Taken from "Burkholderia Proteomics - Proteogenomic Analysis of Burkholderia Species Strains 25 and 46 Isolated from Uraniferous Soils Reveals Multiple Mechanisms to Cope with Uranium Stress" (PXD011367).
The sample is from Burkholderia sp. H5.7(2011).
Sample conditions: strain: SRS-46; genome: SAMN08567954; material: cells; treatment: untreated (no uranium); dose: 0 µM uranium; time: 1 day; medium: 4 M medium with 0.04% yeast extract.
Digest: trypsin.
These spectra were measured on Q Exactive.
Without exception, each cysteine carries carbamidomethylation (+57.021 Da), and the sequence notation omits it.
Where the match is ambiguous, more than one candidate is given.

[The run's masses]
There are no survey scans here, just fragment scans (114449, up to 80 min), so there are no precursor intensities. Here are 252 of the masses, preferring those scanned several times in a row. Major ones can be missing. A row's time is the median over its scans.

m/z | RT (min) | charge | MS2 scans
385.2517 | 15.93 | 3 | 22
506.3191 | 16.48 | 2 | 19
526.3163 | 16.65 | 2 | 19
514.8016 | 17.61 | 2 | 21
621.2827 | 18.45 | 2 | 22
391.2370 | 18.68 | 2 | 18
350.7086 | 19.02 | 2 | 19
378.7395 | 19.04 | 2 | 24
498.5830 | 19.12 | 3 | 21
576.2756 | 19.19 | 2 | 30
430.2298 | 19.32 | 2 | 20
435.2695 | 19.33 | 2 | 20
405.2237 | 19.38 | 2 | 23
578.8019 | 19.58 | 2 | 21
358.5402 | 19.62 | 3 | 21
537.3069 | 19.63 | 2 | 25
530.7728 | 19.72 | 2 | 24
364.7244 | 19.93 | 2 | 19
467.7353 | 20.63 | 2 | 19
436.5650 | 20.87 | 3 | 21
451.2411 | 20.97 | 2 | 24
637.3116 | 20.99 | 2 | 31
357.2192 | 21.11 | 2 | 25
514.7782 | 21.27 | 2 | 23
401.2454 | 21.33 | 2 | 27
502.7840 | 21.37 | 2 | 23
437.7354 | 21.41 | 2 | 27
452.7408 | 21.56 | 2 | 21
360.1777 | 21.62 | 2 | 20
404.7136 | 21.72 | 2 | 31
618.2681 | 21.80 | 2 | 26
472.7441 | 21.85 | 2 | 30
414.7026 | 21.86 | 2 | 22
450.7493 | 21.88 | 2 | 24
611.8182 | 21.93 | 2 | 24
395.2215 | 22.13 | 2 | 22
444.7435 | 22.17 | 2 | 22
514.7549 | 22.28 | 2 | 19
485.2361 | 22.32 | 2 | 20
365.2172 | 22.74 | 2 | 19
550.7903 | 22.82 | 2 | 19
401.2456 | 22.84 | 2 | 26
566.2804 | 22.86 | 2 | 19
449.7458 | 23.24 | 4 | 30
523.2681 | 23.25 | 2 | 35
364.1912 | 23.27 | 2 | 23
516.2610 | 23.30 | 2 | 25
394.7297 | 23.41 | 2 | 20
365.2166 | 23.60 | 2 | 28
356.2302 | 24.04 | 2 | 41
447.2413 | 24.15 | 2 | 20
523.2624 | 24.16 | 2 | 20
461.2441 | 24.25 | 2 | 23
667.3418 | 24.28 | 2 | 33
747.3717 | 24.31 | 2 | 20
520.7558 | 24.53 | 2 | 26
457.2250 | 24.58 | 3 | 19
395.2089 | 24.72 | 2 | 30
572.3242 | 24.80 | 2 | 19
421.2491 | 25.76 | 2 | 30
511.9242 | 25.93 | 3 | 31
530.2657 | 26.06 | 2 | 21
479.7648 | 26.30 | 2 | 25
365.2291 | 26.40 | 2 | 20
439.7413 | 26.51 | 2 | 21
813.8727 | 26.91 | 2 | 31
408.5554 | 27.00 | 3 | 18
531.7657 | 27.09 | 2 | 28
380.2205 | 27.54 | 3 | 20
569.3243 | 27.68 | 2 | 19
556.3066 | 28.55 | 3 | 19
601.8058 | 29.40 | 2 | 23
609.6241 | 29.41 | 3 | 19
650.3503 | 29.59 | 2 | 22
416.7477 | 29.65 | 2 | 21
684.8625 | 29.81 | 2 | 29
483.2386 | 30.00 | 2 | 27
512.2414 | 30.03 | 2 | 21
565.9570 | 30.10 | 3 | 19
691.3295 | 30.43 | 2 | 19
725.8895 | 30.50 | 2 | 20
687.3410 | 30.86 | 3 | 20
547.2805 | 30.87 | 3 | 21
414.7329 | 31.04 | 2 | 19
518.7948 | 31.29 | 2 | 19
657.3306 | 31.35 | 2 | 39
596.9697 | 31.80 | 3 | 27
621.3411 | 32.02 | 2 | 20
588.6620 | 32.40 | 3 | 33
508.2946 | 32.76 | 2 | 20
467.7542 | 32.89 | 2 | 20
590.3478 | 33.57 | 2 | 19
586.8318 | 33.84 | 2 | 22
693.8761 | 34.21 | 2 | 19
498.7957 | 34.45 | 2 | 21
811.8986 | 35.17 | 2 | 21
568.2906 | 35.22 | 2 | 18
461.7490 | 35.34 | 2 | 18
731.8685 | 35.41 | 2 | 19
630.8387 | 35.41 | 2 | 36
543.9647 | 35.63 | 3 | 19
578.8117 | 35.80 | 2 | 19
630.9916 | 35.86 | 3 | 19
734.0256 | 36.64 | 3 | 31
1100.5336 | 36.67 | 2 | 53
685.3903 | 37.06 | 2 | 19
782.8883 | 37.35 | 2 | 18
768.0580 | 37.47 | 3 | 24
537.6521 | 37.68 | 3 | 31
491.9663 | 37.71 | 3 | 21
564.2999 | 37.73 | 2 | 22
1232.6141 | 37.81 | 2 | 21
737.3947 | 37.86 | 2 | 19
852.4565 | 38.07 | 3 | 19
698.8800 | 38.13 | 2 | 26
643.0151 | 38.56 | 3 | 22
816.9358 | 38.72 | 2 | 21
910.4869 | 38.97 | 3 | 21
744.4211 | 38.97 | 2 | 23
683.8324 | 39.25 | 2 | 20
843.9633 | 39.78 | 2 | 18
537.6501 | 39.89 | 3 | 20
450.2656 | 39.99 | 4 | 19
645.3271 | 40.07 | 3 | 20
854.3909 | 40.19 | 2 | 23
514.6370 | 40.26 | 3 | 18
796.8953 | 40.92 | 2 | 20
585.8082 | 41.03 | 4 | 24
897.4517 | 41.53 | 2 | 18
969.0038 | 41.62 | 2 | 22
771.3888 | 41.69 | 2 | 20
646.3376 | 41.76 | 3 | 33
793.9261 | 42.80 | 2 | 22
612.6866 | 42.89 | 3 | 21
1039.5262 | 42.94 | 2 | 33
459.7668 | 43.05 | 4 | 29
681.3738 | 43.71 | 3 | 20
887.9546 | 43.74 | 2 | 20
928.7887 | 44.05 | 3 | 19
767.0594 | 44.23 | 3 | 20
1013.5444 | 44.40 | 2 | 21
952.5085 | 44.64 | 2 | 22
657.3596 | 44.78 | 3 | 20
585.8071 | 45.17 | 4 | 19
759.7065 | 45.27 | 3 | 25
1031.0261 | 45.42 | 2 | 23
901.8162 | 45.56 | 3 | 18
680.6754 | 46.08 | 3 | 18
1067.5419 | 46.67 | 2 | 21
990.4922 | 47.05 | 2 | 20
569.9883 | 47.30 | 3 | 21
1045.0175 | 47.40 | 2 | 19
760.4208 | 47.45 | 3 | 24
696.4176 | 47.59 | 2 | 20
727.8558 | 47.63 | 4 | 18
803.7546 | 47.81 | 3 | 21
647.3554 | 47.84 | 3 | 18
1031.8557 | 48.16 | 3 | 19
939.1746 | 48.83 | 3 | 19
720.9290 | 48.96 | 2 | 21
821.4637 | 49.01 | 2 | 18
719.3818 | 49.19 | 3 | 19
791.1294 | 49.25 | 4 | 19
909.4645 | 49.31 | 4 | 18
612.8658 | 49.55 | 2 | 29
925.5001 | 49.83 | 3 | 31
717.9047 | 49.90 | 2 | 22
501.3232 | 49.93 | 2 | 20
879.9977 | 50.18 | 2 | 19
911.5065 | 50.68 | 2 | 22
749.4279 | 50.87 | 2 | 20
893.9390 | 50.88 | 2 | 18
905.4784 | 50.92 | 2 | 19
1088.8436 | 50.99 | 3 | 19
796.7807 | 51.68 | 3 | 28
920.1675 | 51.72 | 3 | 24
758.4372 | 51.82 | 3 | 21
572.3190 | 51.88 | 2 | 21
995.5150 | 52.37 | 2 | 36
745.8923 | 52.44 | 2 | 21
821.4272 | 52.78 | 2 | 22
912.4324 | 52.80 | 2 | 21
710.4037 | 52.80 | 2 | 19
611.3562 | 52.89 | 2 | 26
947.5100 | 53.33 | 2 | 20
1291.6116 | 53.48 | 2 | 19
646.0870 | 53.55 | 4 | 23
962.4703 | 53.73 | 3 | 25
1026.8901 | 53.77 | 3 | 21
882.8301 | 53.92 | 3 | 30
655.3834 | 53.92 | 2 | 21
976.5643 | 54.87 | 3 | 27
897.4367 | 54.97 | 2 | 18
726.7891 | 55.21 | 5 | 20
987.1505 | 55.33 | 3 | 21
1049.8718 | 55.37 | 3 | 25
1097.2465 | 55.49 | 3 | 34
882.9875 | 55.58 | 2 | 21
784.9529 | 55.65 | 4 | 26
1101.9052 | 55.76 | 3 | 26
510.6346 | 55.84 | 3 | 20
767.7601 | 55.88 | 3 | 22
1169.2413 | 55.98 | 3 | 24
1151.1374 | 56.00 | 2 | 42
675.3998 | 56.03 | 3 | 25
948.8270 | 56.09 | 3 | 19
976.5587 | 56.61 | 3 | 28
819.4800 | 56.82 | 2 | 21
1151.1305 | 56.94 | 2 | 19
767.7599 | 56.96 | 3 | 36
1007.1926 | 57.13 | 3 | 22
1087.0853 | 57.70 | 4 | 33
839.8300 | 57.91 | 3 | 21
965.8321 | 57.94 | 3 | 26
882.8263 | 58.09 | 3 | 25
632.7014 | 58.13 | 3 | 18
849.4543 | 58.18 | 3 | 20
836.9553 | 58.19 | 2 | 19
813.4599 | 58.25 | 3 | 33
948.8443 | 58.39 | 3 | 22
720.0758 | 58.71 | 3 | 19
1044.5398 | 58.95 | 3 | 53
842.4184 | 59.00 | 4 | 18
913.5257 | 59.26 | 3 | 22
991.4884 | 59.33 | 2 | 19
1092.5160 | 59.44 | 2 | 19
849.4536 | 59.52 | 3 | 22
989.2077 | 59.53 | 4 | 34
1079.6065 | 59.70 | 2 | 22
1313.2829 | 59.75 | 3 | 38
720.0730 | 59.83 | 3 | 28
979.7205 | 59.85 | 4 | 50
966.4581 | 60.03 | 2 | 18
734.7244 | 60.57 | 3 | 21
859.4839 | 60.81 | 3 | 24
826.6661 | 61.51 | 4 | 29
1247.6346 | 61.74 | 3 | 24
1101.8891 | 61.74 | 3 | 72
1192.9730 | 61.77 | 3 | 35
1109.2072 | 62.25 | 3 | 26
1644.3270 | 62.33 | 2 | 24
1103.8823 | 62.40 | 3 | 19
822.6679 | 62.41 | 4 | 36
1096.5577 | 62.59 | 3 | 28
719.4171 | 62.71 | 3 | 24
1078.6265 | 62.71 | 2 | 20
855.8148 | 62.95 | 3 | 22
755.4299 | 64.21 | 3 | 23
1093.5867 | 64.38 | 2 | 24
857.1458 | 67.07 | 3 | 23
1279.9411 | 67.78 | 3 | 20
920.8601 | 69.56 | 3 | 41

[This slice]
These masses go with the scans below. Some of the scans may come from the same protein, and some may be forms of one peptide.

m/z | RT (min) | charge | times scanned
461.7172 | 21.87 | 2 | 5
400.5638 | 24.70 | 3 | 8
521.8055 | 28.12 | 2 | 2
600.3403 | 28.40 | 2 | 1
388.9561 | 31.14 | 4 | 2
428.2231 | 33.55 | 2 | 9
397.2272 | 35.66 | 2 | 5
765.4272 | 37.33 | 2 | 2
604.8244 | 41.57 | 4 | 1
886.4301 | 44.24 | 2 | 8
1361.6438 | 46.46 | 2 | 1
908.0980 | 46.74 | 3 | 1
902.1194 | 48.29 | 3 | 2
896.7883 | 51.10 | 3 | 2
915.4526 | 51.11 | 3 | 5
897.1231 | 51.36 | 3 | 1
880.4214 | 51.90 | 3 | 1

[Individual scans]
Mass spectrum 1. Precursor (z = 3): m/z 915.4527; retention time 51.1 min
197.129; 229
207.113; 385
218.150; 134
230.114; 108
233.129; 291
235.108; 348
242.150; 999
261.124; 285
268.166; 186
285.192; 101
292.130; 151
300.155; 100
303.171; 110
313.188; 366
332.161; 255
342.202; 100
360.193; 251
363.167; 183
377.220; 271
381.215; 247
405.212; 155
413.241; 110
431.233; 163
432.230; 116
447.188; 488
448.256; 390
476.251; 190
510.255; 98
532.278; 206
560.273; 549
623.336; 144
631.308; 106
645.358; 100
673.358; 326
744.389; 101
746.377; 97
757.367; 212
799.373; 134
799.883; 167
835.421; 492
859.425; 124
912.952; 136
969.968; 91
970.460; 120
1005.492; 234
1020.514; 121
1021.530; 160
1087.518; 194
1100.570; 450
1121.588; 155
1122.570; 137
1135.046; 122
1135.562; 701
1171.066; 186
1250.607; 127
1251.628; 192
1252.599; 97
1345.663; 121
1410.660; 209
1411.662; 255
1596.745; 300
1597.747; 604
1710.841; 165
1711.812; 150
Proposed sequence: GLAYAPYADLIWCETGKPDLEYAK (confidence 99%)
What each peak is:
218.150  y2
242.150  b3
300.155  int(ADL)
303.171  y5-18^2
332.161  int(YAP)
342.202  int(DLI)
377.220  a4
381.215  y3
405.212  b4
413.241  int(ADLI)
447.188  int(PYAD)
448.256  a5
476.251  b5
510.255  y4
560.273  int(PYADL)
623.336  y5
673.358  int(PYADLI)
835.421  y7
1121.588  y10
1135.046  y19^2
1410.660  y12
1411.662  y12 M+1
1596.745  y13

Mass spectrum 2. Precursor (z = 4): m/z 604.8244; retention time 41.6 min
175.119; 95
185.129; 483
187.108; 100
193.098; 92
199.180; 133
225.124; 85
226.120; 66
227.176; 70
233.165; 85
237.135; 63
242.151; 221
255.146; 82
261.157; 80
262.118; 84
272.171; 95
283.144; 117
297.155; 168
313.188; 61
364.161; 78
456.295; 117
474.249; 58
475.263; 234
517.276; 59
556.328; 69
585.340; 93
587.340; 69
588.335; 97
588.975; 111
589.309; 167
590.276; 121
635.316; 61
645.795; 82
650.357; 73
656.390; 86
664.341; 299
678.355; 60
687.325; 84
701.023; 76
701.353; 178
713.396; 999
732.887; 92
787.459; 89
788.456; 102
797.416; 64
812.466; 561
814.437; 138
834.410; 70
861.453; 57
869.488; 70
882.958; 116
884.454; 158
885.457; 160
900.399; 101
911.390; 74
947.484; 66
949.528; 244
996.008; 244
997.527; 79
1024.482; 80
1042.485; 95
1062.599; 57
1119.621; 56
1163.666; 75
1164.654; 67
Proposed sequence: LALQPEHYDSVTLHVGAELAPR (confidence 99%)
What each peak is:
175.119  y1
185.129  b2
187.108  int(SV)
226.120  int(QP)
237.135  int(HV)
242.151  int(LQ)
255.146  y2-17
272.171  y2
313.188  int(ALQ)
364.161  int(PEH)
456.295  y4
475.263  y9^2
585.340  y5
588.975  y16^3
589.309  y16^3 M+1
664.341  y18^3
713.396  y7
732.887  y14^2
812.466  y8
814.437  y15^2
882.958  y16^2
947.484  y17^2
949.528  y9
996.008  y18^2
1062.599  y10
1163.666  y11

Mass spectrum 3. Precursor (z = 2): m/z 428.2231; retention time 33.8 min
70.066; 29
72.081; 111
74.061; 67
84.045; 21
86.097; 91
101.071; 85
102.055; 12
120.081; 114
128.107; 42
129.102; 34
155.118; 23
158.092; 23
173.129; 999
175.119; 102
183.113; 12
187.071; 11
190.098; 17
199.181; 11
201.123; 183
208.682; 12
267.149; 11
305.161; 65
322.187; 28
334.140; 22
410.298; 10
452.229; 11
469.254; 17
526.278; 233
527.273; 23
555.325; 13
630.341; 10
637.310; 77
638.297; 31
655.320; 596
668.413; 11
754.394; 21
Proposed sequence: TVEGFFR (confidence 99%)
What each peak is:
72.081  Imm-V
74.061  a1
84.045  Imm-E-18
102.055  Imm-E
120.081  Imm-F
158.092  y1-17
173.129  a2
175.119  y1
183.113  b2-18
187.071  int(EG)
201.123  b2
305.161  y2-17
322.187  y2
334.140  int(EGF)
452.229  y3-17
469.254  y3
526.278  y4
637.310  y5-18
638.297  y5-17
655.320  y5
754.394  y6

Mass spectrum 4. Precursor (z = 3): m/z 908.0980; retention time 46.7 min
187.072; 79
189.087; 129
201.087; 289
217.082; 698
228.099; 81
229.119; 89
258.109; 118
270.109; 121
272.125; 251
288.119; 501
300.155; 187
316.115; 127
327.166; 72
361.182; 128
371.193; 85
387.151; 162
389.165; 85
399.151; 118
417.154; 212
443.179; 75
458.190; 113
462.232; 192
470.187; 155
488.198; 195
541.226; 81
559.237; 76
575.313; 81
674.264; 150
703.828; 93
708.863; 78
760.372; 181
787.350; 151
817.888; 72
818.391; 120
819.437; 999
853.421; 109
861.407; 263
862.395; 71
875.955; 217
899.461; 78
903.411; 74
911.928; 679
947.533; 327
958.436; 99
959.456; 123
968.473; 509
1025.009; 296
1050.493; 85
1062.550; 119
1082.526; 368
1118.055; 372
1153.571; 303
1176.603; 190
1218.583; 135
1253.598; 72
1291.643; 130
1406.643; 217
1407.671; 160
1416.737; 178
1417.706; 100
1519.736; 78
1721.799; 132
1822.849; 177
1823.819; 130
Proposed sequence: TDAEAADLITSDIDDNDKPFLTGER (confidence 99%)
What each peak is:
187.072  int(DA)
189.087  a2
201.087  int(AE)
217.082  b2
229.119  int(DL)
258.109  int(AAD)
270.109  b3-18
272.125  int(AEA)
288.119  b3
300.155  int(ADL)
316.115  int(DAE)
361.182  y3
371.193  int(AADL)
387.151  int(DAEA)
389.165  a4
399.151  b4-18
417.154  b4
458.190  int(IDDN)
462.232  y4
470.187  b5-18
488.198  b5
541.226  b6-18
559.237  b6
575.313  y5
674.264  b7
703.828  y12^2
760.372  y13^2
787.350  b8
817.888  y14^2
818.391  y14^2 M+1
819.437  y7
861.407  y15^2
903.411  y16-17^2
911.928  y16^2
947.533  y8
959.456  y17-18^2
968.473  y17^2
1025.009  y18^2
1062.550  y9
1082.526  y19^2
1118.055  y20^2
1153.571  y21^2
1176.603  y10
1253.598  y23^2
1291.643  y11
1406.643  y12
1519.736  y13
1721.799  y15
1822.849  y16

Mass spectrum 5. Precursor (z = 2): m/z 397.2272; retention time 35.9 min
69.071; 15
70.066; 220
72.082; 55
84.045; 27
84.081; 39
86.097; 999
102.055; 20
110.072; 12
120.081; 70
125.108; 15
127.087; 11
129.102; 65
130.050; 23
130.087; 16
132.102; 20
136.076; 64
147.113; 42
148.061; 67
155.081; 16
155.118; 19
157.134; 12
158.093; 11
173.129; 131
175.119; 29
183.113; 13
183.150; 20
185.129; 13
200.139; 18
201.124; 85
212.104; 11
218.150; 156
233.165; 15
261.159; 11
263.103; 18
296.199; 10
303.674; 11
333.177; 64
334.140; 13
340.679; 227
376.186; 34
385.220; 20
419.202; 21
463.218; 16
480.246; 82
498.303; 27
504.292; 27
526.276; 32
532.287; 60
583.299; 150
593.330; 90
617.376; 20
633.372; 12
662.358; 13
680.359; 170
Proposed sequence: LSLFDAK (confidence 99%)
What each peak is:
84.081  Imm-K-17
86.097  Imm-L/I
120.081  Imm-F
129.102  y1-18
130.087  y1-17
147.113  y1
173.129  a2
183.113  b2-18
200.139  y2-18
201.124  b2
218.150  y2
233.165  int(LF-28)
261.159  int(LF)
263.103  int(FD)
296.199  b3-18
333.177  y3
334.140  int(FDA)
376.186  int(LFD)
463.218  y4-17
480.246  y4
593.330  y5
680.359  y6

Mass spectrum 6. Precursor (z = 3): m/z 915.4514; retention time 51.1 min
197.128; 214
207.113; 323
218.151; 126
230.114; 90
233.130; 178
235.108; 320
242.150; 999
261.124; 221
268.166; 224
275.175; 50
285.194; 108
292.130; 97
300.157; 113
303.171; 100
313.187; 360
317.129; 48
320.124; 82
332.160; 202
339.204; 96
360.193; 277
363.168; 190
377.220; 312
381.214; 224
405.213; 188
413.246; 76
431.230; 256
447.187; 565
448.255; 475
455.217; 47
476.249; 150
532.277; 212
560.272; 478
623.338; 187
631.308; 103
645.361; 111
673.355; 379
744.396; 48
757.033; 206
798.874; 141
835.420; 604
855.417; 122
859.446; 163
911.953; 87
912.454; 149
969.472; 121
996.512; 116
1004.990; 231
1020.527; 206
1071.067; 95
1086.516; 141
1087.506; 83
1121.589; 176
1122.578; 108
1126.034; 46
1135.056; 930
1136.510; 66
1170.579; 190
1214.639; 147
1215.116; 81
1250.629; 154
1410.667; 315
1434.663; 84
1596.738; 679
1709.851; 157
The same precursor as scan 1 and at about the same time. The peaks in common include that scan's y2, y3, y5, y7, y10, y12, y13 and y19^2.
Proposed sequence: GLAYAPYADLIWCETGKPDLEYAK (confidence 99%)
What each peak is:
207.113  int(AY-28)
218.151  y2
233.130  int(PY-28)
235.108  int(AY)
242.150  b3
261.124  int(PY)
300.157  int(ADL)
303.171  y5-18^2
332.160  int(YAP)
377.220  a4
381.214  y3
405.213  b4
447.187  int(PYAD)
448.255  a5
455.217  int(PDLE)
476.249  b5
560.272  int(PYADL)
623.338  y5
673.355  int(PYADLI)
798.874  y13^2
835.420  y7
855.417  y14^2
911.953  y15^2
912.454  y15^2 M+1
969.472  y16^2
1004.990  y17^2
1020.527  y9
1086.516  y18^2
1121.589  y10
1126.034  y19-18^2
1135.056  y19^2
1170.579  y20^2
1250.629  y11
1410.667  y12
1596.738  y13
1709.851  y14

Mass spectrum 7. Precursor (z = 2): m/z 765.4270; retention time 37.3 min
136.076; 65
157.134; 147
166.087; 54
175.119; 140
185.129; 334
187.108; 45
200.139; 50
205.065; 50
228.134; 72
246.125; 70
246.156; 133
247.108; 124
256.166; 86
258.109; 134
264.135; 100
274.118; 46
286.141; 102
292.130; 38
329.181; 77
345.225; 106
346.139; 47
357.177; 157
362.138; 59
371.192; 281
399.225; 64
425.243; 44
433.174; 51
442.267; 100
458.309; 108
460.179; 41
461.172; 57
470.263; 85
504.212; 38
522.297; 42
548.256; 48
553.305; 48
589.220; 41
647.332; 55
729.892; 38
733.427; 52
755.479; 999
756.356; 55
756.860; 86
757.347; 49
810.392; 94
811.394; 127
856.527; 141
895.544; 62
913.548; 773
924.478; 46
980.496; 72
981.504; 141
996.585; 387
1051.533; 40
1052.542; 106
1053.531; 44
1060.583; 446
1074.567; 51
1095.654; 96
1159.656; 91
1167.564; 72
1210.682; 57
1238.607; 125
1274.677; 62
Proposed sequence: LAADVM(ox)GTPTVLVAR (confidence 99%)
What each peak is:
157.134  a2
175.119  y1
185.129  b2
205.065  int(M(ox)G)
246.156  y2
256.166  b3
258.109  int(AAD)
286.141  int(ADV)
345.225  y3
357.177  int(AADV)
362.138  int(DVM(ox))
371.192  b4
399.225  int(TPTV)
433.174  int(ADVM(ox))
442.267  a5
458.309  y4
470.263  b5
733.427  precursor-64^2
755.479  y7
856.527  y8
895.544  y9-18
913.548  y9
996.585  y10-64
1060.583  y10
1095.654  y11-64
1159.656  y11
1210.682  y12-64
1274.677  y12

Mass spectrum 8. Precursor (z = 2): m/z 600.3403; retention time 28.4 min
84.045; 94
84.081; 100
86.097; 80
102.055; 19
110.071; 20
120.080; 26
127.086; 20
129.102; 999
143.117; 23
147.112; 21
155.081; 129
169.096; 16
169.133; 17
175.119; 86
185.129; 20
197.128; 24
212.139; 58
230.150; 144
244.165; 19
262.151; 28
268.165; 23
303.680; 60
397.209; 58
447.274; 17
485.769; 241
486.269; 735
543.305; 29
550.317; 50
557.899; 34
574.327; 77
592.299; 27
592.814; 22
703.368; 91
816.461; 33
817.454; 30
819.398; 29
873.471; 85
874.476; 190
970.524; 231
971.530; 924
Proposed sequence: TKPGLEQAISR (confidence 99%)
What each peak is:
84.045  Imm-E-18
84.081  Imm-K-17
86.097  Imm-L/I
102.055  Imm-E
175.119  y1
212.139  b2-18
230.150  b2
262.151  y2
268.165  int(PGL)
397.209  int(PGLE)
485.769  y9^2
574.327  y5
703.368  y6
816.461  y7
873.471  y8
970.524  y9

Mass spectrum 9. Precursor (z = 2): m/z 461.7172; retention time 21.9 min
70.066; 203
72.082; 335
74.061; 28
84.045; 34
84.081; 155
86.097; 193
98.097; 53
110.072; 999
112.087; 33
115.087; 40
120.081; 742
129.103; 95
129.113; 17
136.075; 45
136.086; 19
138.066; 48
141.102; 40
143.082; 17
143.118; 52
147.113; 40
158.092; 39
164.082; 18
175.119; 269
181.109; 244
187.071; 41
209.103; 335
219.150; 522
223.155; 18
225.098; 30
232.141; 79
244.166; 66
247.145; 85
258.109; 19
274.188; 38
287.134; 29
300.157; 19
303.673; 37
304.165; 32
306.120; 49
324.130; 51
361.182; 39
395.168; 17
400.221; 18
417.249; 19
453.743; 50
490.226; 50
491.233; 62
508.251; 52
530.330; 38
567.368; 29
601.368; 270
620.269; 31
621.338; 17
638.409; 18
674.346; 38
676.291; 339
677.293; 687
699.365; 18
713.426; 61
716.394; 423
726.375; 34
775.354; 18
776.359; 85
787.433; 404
Proposed sequence: FVGEEEGR (confidence 99%)
What each peak is:
72.082  Imm-V
84.045  Imm-E-18
112.087  Imm-R-17
120.081  Imm-F
129.113  Imm-R
158.092  y1-17
175.119  y1
219.150  a2
232.141  y2
247.145  b2
304.165  b3
361.182  y3
490.226  y4
676.291  y6
775.354  y7

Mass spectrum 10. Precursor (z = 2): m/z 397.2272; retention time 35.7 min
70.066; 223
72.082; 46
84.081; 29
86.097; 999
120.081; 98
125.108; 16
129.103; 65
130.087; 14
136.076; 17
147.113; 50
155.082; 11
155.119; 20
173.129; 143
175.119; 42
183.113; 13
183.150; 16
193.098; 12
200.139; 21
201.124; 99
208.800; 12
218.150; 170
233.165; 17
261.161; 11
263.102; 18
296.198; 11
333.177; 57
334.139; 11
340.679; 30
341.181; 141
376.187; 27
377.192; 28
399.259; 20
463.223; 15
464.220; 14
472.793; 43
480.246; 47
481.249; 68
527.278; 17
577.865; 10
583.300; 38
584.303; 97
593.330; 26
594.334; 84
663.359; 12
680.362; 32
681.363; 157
The same precursor as scan 5 and at about the same time. The peaks in common include scan 5's b2, y1, y2, y3, y4, y5 and y6.
Proposed sequence: LSLFDAK (confidence 99%)
What each peak is:
84.081  Imm-K-17
86.097  Imm-L/I
120.081  Imm-F
129.103  y1-18
130.087  y1-17
147.113  y1
173.129  a2
183.113  b2-18
200.139  y2-18
201.124  b2
218.150  y2
233.165  int(LF-28)
261.161  int(LF)
263.102  int(FD)
296.198  b3-18
333.177  y3
334.139  int(FDA)
376.187  int(LFD)
463.223  y4-17
480.246  y4
593.330  y5
680.362  y6

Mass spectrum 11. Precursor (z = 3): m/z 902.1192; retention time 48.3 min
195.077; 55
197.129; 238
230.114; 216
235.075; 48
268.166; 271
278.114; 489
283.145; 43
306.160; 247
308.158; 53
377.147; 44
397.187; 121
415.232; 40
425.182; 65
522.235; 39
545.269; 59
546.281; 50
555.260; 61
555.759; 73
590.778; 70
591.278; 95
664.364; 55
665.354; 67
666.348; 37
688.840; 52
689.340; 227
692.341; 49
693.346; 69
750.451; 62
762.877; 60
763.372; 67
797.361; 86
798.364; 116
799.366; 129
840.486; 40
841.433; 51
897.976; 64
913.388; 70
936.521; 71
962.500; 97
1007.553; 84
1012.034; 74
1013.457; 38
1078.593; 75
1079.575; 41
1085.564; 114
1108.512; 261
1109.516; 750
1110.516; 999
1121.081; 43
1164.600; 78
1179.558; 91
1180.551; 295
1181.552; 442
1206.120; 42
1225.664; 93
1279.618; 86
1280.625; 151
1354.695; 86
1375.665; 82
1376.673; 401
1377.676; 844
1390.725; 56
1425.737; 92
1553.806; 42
Proposed sequence: TQM(ox)SAFVELQQAEFAAADKGFTAVK (confidence 99%)
What each peak is:
230.114  b2
377.147  b3
750.451  y7
841.433  y16^2
897.976  y17^2
936.521  y9
962.500  y18^2
1007.553  y10
1012.034  y19^2
1078.593  y11
1085.564  y20^2
1121.081  y21^2
1164.600  y22^2
1225.664  y12
1279.618  b11
1354.695  y13
1425.737  y14
1553.806  y15

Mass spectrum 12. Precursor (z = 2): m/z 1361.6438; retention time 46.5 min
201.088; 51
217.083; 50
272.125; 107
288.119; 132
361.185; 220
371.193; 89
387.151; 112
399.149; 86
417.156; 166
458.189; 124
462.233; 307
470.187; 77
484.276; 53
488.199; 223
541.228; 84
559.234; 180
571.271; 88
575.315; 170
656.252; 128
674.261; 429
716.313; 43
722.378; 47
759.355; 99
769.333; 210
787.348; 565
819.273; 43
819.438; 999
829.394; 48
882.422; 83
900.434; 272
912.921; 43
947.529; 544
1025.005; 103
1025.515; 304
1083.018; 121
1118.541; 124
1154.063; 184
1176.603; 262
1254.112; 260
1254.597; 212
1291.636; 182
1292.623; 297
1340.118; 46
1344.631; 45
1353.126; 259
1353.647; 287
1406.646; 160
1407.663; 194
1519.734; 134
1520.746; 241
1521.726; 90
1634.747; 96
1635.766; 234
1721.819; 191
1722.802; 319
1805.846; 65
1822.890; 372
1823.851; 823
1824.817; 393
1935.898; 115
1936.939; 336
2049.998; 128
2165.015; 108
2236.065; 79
The same neutral mass as scan 4, in a different charge state and at about the same time. The peaks in common include scan 4's y7, y8, y10, y11, y12, y13, y15 and y18^2.
Proposed sequence: TDAEAADLITSDIDDNDKPFLTGER (confidence 99%)
What each peak is:
201.088  int(AE)
217.083  b2
272.125  int(AEA)
288.119  b3
361.185  y3
371.193  int(AADL)
387.151  int(DAEA)
399.149  b4-18
417.156  b4
458.189  int(IDDN)
462.233  y4
470.187  b5-18
488.199  b5
541.228  b6-18
559.234  b6
575.315  y5
656.252  b7-18
674.261  b7
722.378  y6
759.355  a8
769.333  b8-18
787.348  b8
819.438  y7
882.422  b9-18
900.434  b9
947.529  y8
1025.005  y18^2
1176.603  y10
1291.636  y11
1353.126  precursor-17^2
1406.646  y12
1519.734  y13
1520.746  y13 M+1
1634.747  y14
1721.819  y15
1805.846  y16-17
1935.898  y17

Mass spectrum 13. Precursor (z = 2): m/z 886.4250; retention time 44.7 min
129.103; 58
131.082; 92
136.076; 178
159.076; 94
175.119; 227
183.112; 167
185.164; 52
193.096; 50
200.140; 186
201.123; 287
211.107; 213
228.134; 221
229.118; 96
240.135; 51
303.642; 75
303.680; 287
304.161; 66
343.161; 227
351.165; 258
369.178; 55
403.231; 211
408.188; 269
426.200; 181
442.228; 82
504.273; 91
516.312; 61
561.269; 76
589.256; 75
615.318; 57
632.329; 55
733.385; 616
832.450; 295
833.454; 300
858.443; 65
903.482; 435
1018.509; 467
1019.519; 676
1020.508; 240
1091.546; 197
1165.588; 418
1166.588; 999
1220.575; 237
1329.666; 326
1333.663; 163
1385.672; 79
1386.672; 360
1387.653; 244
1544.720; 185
Proposed sequence: EVGTGYFDAVTQTVER (confidence 99%)
What each peak is:
136.076  Imm-Y
175.119  y1
201.123  a2
211.107  b2-18
229.118  b2
304.161  y2
369.178  b4-18
403.231  y3
426.200  b5-18
504.273  y4
589.256  b6-18
615.318  y5-17
632.329  y5
733.385  y6
832.450  y7
833.454  y7 M+1
903.482  y8
1018.509  y9
1165.588  y10
1385.672  y12

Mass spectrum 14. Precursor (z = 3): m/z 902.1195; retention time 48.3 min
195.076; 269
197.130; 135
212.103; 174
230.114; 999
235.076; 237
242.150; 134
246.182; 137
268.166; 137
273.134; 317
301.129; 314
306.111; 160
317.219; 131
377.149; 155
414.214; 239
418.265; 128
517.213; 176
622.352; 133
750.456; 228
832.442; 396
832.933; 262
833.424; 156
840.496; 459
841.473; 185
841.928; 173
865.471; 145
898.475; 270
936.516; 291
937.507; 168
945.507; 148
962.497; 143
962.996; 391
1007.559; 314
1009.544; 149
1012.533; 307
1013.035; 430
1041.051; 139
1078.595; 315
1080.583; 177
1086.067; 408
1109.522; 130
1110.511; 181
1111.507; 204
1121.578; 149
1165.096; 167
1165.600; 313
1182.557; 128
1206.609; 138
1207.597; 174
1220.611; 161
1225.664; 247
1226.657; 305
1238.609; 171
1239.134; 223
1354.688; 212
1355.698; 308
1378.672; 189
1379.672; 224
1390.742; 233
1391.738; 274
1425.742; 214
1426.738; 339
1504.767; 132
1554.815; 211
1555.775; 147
Same precursor as scan 11 and at about the same time. Shared peaks include that scan's y7, y9, y10, y11, y12, y13, y14 and y18^2.
Proposed sequence: TQM(ox)SAFVELQQAEFAAADKGFTAVK (confidence 99%)
What each peak is:
212.103  b2-18
230.114  b2
246.182  y2
306.111  int(M(ox)SA)
317.219  y3
377.149  b3
418.265  y4
517.213  b5-18
622.352  y6
750.456  y7
865.471  y8
936.516  y9
962.497  y18^2
1007.559  y10
1078.595  y11
1225.664  y12
1226.657  y12 M+1
1354.688  y13
1355.698  y13 M+1
1425.742  y14
1426.738  y14 M+1

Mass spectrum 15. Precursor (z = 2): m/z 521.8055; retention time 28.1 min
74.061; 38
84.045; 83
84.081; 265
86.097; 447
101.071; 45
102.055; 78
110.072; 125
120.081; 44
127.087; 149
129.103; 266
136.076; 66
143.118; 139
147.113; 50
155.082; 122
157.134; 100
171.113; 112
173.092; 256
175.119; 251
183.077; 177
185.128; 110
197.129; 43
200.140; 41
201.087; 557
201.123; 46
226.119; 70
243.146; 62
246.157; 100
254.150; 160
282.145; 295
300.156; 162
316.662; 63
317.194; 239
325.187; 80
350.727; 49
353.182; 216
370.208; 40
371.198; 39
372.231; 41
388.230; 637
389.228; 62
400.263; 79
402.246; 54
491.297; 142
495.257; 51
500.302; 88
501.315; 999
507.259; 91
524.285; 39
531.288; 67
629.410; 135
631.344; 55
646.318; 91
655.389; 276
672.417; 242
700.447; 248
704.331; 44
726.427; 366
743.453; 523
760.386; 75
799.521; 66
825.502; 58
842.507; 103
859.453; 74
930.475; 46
Proposed sequence: EAVAK(carb)LAAAR (confidence 90%)
What each peak is:
84.045  Imm-E-18
86.097  Imm-L/I
102.055  a1
143.118  int(AV-28)
157.134  int(LA-28)
171.113  int(AV)
173.092  a2
175.119  y1
183.077  b2-18
185.128  int(LA)
201.087  b2
243.146  int(AK(carb))
246.157  y2
282.145  b3-18
300.156  b3
317.194  y3
353.182  b4-18
372.231  y7^2
388.230  y4
501.315  y5
524.285  b5-18
672.417  y6
743.453  y7
825.502  y8-17

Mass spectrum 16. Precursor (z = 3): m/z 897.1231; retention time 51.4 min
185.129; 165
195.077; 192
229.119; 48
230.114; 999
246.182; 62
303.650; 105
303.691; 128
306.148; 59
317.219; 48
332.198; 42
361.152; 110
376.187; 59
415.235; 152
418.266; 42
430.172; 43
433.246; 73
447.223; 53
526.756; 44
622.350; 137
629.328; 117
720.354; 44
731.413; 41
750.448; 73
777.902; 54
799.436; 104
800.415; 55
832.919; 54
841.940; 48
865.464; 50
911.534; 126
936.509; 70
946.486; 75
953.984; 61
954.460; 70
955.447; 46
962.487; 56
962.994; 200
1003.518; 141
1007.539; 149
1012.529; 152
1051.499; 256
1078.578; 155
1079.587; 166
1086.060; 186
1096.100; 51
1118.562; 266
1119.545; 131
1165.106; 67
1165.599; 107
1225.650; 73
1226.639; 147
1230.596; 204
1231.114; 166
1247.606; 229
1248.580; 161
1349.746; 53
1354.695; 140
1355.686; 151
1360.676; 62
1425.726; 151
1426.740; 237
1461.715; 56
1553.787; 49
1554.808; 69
Proposed sequence: TQMSAFVELQ(deam)QAEFAAADKGFTAVK (confidence 35%); TQMSAFVELQQAEFAAADKGFTAVK picked at isotope +1 (confidence 35%); TQMSAFVELQQ(deam)AEFAAADKGFTAVK (confidence 15%); anything else (confidence 15%)
What each peak is, assuming the first:
229.119  int(VE)
230.114  b2
246.182  y2
317.219  y3
361.152  b3
376.187  int(FVE)
418.266  y4
430.172  b4-18
433.246  y8^2
447.223  int(AFVE)
622.350  y6
750.448  y7
832.919  y16-18^2
841.940  y16^2
865.464  y8
936.509  y9
953.984  y18-18^2
954.460  y18-17^2
962.994  y18^2
1003.518  y19-18^2
1007.539  y10
1012.529  y19^2
1078.578  y11
1079.587  y11 M+1
1086.060  y20^2
1165.106  y22^2
1165.599  y22^2 M+1
1225.650  y12
1230.596  y23^2
1354.695  y13
1425.726  y14
1426.740  y14 M+1
1553.787  y15

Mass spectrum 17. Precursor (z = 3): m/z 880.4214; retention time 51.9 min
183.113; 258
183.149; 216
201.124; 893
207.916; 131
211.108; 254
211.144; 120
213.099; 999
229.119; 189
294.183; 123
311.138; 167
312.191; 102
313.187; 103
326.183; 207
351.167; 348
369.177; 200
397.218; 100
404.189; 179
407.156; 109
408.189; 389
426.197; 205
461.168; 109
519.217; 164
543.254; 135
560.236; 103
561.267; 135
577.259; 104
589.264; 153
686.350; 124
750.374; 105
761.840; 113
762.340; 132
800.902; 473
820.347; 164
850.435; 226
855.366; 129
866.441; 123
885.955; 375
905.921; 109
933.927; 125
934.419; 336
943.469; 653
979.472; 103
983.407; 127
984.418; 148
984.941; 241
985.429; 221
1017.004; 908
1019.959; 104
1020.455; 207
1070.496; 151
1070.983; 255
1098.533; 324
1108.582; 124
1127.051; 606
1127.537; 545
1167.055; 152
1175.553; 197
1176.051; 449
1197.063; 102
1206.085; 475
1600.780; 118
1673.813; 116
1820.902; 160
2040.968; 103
Proposed sequence: EVGTGYFDAVTQTVEREASTTALHG (confidence 99%)
What each peak is:
201.124  a2
211.108  b2-18
213.099  y2
229.119  b2
311.138  int(YF)
326.183  y3
369.177  b4-18
397.218  y4
426.197  b5-18
589.264  b6-18
686.350  y7
750.374  y14^2
800.902  y15^2
850.435  y16^2
885.955  y17^2
943.469  y18^2
1017.004  y19^2
1098.533  y20^2
1127.051  y21^2
1197.063  y23-18^2
1206.085  y23^2
2040.968  b19

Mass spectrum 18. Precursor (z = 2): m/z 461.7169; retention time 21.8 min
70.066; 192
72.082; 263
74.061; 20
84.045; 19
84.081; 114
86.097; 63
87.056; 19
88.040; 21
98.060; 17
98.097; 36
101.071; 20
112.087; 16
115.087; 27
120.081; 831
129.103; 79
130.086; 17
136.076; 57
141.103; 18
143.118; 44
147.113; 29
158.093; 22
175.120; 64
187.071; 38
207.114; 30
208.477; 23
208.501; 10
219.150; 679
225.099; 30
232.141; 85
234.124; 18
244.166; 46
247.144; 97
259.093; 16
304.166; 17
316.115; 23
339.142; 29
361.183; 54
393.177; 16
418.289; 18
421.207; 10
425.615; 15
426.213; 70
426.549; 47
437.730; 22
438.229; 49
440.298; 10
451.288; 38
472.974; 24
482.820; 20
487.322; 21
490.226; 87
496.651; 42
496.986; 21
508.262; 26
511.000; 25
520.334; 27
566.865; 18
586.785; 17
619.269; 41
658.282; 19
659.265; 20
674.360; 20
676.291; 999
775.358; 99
The same precursor as scan 9 and at about the same time. Recurring here: that scan's b2, b3, y1, y2, y3, y4, y6 and y7.
Proposed sequence: FVGEEEGR (confidence 99%)
What each peak is:
72.082  Imm-V
84.045  Imm-E-18
112.087  Imm-R-17
120.081  Imm-F
158.093  y1-17
175.120  y1
187.071  int(GE)
219.150  a2
232.141  y2
247.144  b2
259.093  int(EE)
304.166  b3
316.115  int(GEE)
361.183  y3
490.226  y4
619.269  y5
658.282  y6-18
659.265  y6-17
676.291  y6
775.358  y7

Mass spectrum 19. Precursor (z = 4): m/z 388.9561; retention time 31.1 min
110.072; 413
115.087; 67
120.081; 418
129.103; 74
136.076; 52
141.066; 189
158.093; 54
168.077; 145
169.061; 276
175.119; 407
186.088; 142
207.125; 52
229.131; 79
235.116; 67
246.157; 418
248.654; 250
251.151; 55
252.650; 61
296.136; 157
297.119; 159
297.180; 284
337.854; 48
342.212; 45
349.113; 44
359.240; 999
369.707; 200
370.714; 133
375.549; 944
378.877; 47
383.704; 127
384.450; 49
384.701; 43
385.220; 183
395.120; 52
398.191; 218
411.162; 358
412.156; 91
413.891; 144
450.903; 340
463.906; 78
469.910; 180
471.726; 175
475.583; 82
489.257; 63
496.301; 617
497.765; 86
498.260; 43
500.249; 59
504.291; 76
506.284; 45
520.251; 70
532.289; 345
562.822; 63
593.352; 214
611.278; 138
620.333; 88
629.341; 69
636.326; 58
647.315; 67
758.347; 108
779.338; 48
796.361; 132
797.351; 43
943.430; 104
Proposed sequence: QIGACDLLDAHLAR (confidence 75%); QGIACDLLDAHLAR (confidence 10%); anything else (confidence 15%)
What each peak is, assuming the first:
110.072  Imm-H
158.093  y1-17
175.119  y1
229.131  y2-17
246.157  y2
248.654  y4^2
342.212  y3-17
359.240  y3
384.450  precursor-18^4
384.701  precursor-17^4
475.583  y13^3
496.301  y4
758.347  b7

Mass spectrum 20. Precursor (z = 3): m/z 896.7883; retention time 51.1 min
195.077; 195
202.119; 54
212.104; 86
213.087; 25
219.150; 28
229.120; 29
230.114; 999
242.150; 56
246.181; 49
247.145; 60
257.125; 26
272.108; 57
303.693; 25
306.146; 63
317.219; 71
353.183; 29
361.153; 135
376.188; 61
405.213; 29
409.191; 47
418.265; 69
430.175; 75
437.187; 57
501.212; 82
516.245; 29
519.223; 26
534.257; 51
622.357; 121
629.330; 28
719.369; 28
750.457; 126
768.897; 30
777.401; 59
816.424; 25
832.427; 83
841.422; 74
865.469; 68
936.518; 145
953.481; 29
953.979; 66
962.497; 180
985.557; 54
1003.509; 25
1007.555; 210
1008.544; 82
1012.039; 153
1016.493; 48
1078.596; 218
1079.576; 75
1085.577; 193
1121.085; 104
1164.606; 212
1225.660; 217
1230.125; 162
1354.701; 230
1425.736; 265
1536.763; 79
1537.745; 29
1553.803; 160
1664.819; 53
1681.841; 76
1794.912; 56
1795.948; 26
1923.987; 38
Against scan 11, this peptide measures about 15.99 Da lighter. Recurring here: scan 11's y14, y15, y16^2, y18^2, y19^2, y20^2, y21^2 and y22^2. Shifted by that mass: that scan's b3 to 361.153.
Proposed sequence: TQMSAFVELQQAEFAAADKGFTAVK (confidence 99%)
What each peak is:
202.119  a2
212.104  b2-18
213.087  b2-17
219.150  int(FV-28)
229.120  int(VE)
230.114  b2
242.150  int(LQ)
246.181  y2
247.145  int(FV)
257.125  int(QQ)
306.146  int(SAF)
317.219  y3
361.153  b3
376.188  int(FVE)
405.213  int(SAFV)
418.265  y4
430.175  b4-18
437.187  int(MSAF)
501.212  b5-18
519.223  b5
622.357  y6
750.457  y7
768.897  y15-17^2
777.401  y15^2
832.427  y16-18^2
841.422  y16^2
865.469  y8
936.518  y9
953.481  y18-18^2
953.979  y18-17^2
962.497  y18^2
1003.509  y19-17^2
1007.555  y10
1012.039  y19^2
1078.596  y11
1085.577  y20^2
1121.085  y21^2
1164.606  y22^2
1225.660  y12
1230.125  y23^2
1354.701  y13
1425.736  y14
1536.763  y15-17
1553.803  y15
1664.819  y16-17
1681.841  y16
1794.912  y17
1923.987  y18

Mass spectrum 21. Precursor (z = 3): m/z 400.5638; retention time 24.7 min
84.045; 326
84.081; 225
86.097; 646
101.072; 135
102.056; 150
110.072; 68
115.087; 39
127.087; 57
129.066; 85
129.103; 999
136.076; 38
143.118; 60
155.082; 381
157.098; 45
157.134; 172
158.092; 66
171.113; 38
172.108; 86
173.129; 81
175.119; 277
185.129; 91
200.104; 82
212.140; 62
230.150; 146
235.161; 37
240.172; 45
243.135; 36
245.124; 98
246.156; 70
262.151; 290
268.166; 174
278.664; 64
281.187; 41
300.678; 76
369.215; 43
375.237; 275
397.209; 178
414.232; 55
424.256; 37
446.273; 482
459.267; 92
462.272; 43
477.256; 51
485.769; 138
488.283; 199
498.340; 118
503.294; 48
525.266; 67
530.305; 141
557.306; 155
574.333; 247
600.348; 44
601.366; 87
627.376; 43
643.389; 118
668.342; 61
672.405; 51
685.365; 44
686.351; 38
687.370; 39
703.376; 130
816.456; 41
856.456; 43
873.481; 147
The same neutral mass as scan 8, in a different charge state, but 4 min earlier. Recurring here: scan 8's b2, y1, y2, y5, y6, y7, y8 and y9^2.
Proposed sequence: TKPGLEQAISR (confidence 99%)
What each peak is:
84.045  Imm-E-18
84.081  Imm-K-17
86.097  Imm-L/I
101.072  Imm-Q
102.056  Imm-E
127.087  int(PG-28)
143.118  int(GL-28)
155.082  int(PG)
157.134  int(AI-28)
158.092  y1-17
171.113  int(GL)
172.108  int(QA-28)
175.119  y1
185.129  int(AI)
200.104  int(QA)
212.140  b2-18
230.150  b2
243.135  int(LE)
245.124  y2-17
262.151  y2
268.166  int(PGL)
278.664  y5-18^2
375.237  y3
397.209  int(PGLE)
446.273  y4
477.256  y9-17^2
485.769  y9^2
525.266  int(PGLEQ)
557.306  y5-17
574.333  y5
685.365  y6-18
686.351  y6-17
703.376  y6
816.456  y7
856.456  y8-17
873.481  y8

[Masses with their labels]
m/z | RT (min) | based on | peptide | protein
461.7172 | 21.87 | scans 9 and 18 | FVGEEEGR | ybeY
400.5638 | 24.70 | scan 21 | TKPGLEQAISR | Isocitrate lyase (A0A119VBR7)
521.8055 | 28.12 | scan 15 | EAVAK(carb)LAAAR | Isocitrate lyase (A0A119VBR7)
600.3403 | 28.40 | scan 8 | TKPGLEQAISR | Isocitrate lyase (A0A119VBR7)
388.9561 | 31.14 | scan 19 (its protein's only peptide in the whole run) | QIGACDLLDAHLAR (uncertain) | Amidase (A0AAQ0JLB7), if the peptide is right (rests on one peptide)
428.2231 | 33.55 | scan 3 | TVEGFFR | Isocitrate lyase (A0A119VBR7)
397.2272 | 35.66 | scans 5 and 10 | LSLFDAK | ybeY
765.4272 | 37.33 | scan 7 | LAADVM(ox)GTPTVLVAR | Isocitrate lyase (A0A119VBR7)
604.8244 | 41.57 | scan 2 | LALQPEHYDSVTLHVGAELAPR | a variant or close relative of ybeY
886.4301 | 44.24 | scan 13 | EVGTGYFDAVTQTVER | Isocitrate lyase (A0A119VBR7)
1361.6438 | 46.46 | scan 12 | TDAEAADLITSDIDDNDKPFLTGER | Isocitrate lyase (A0A119VBR7)
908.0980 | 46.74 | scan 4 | TDAEAADLITSDIDDNDKPFLTGER | Isocitrate lyase (A0A119VBR7)
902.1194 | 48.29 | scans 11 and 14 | TQM(ox)SAFVELQQAEFAAADKGFTAVK | Isocitrate lyase (A0A119VBR7)
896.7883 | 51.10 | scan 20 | TQMSAFVELQQAEFAAADKGFTAVK | Isocitrate lyase (A0A119VBR7)
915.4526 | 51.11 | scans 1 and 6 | GLAYAPYADLIWCETGKPDLEYAK | Isocitrate lyase (A0A119VBR7)
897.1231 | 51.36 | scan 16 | TQMSAFVELQ(deam)QAEFAAADKGFTAVK (modification uncertain) | Isocitrate lyase (A0A119VBR7)
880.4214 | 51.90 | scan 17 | EVGTGYFDAVTQTVEREASTTALHG | Isocitrate lyase (A0A119VBR7)

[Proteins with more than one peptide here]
- Scans 1, 3, 4, 6, 7, 8, 11, 12, 13, 14, 15, 16, 17, 20 and 21: 9 peptides of Isocitrate lyase (WK53_16685, A0A119VBR7, Burkholderia ubonensis). These scans cover residues 205-296, 369-393 and 397-421 of its 435 residues.
- Scans 2, 5, 9, 10 and 18: 3 peptides of Endoribonuclease YbeY (ybeY, A0AAU8UE55, Burkholderia ubonensis) or of its close relatives.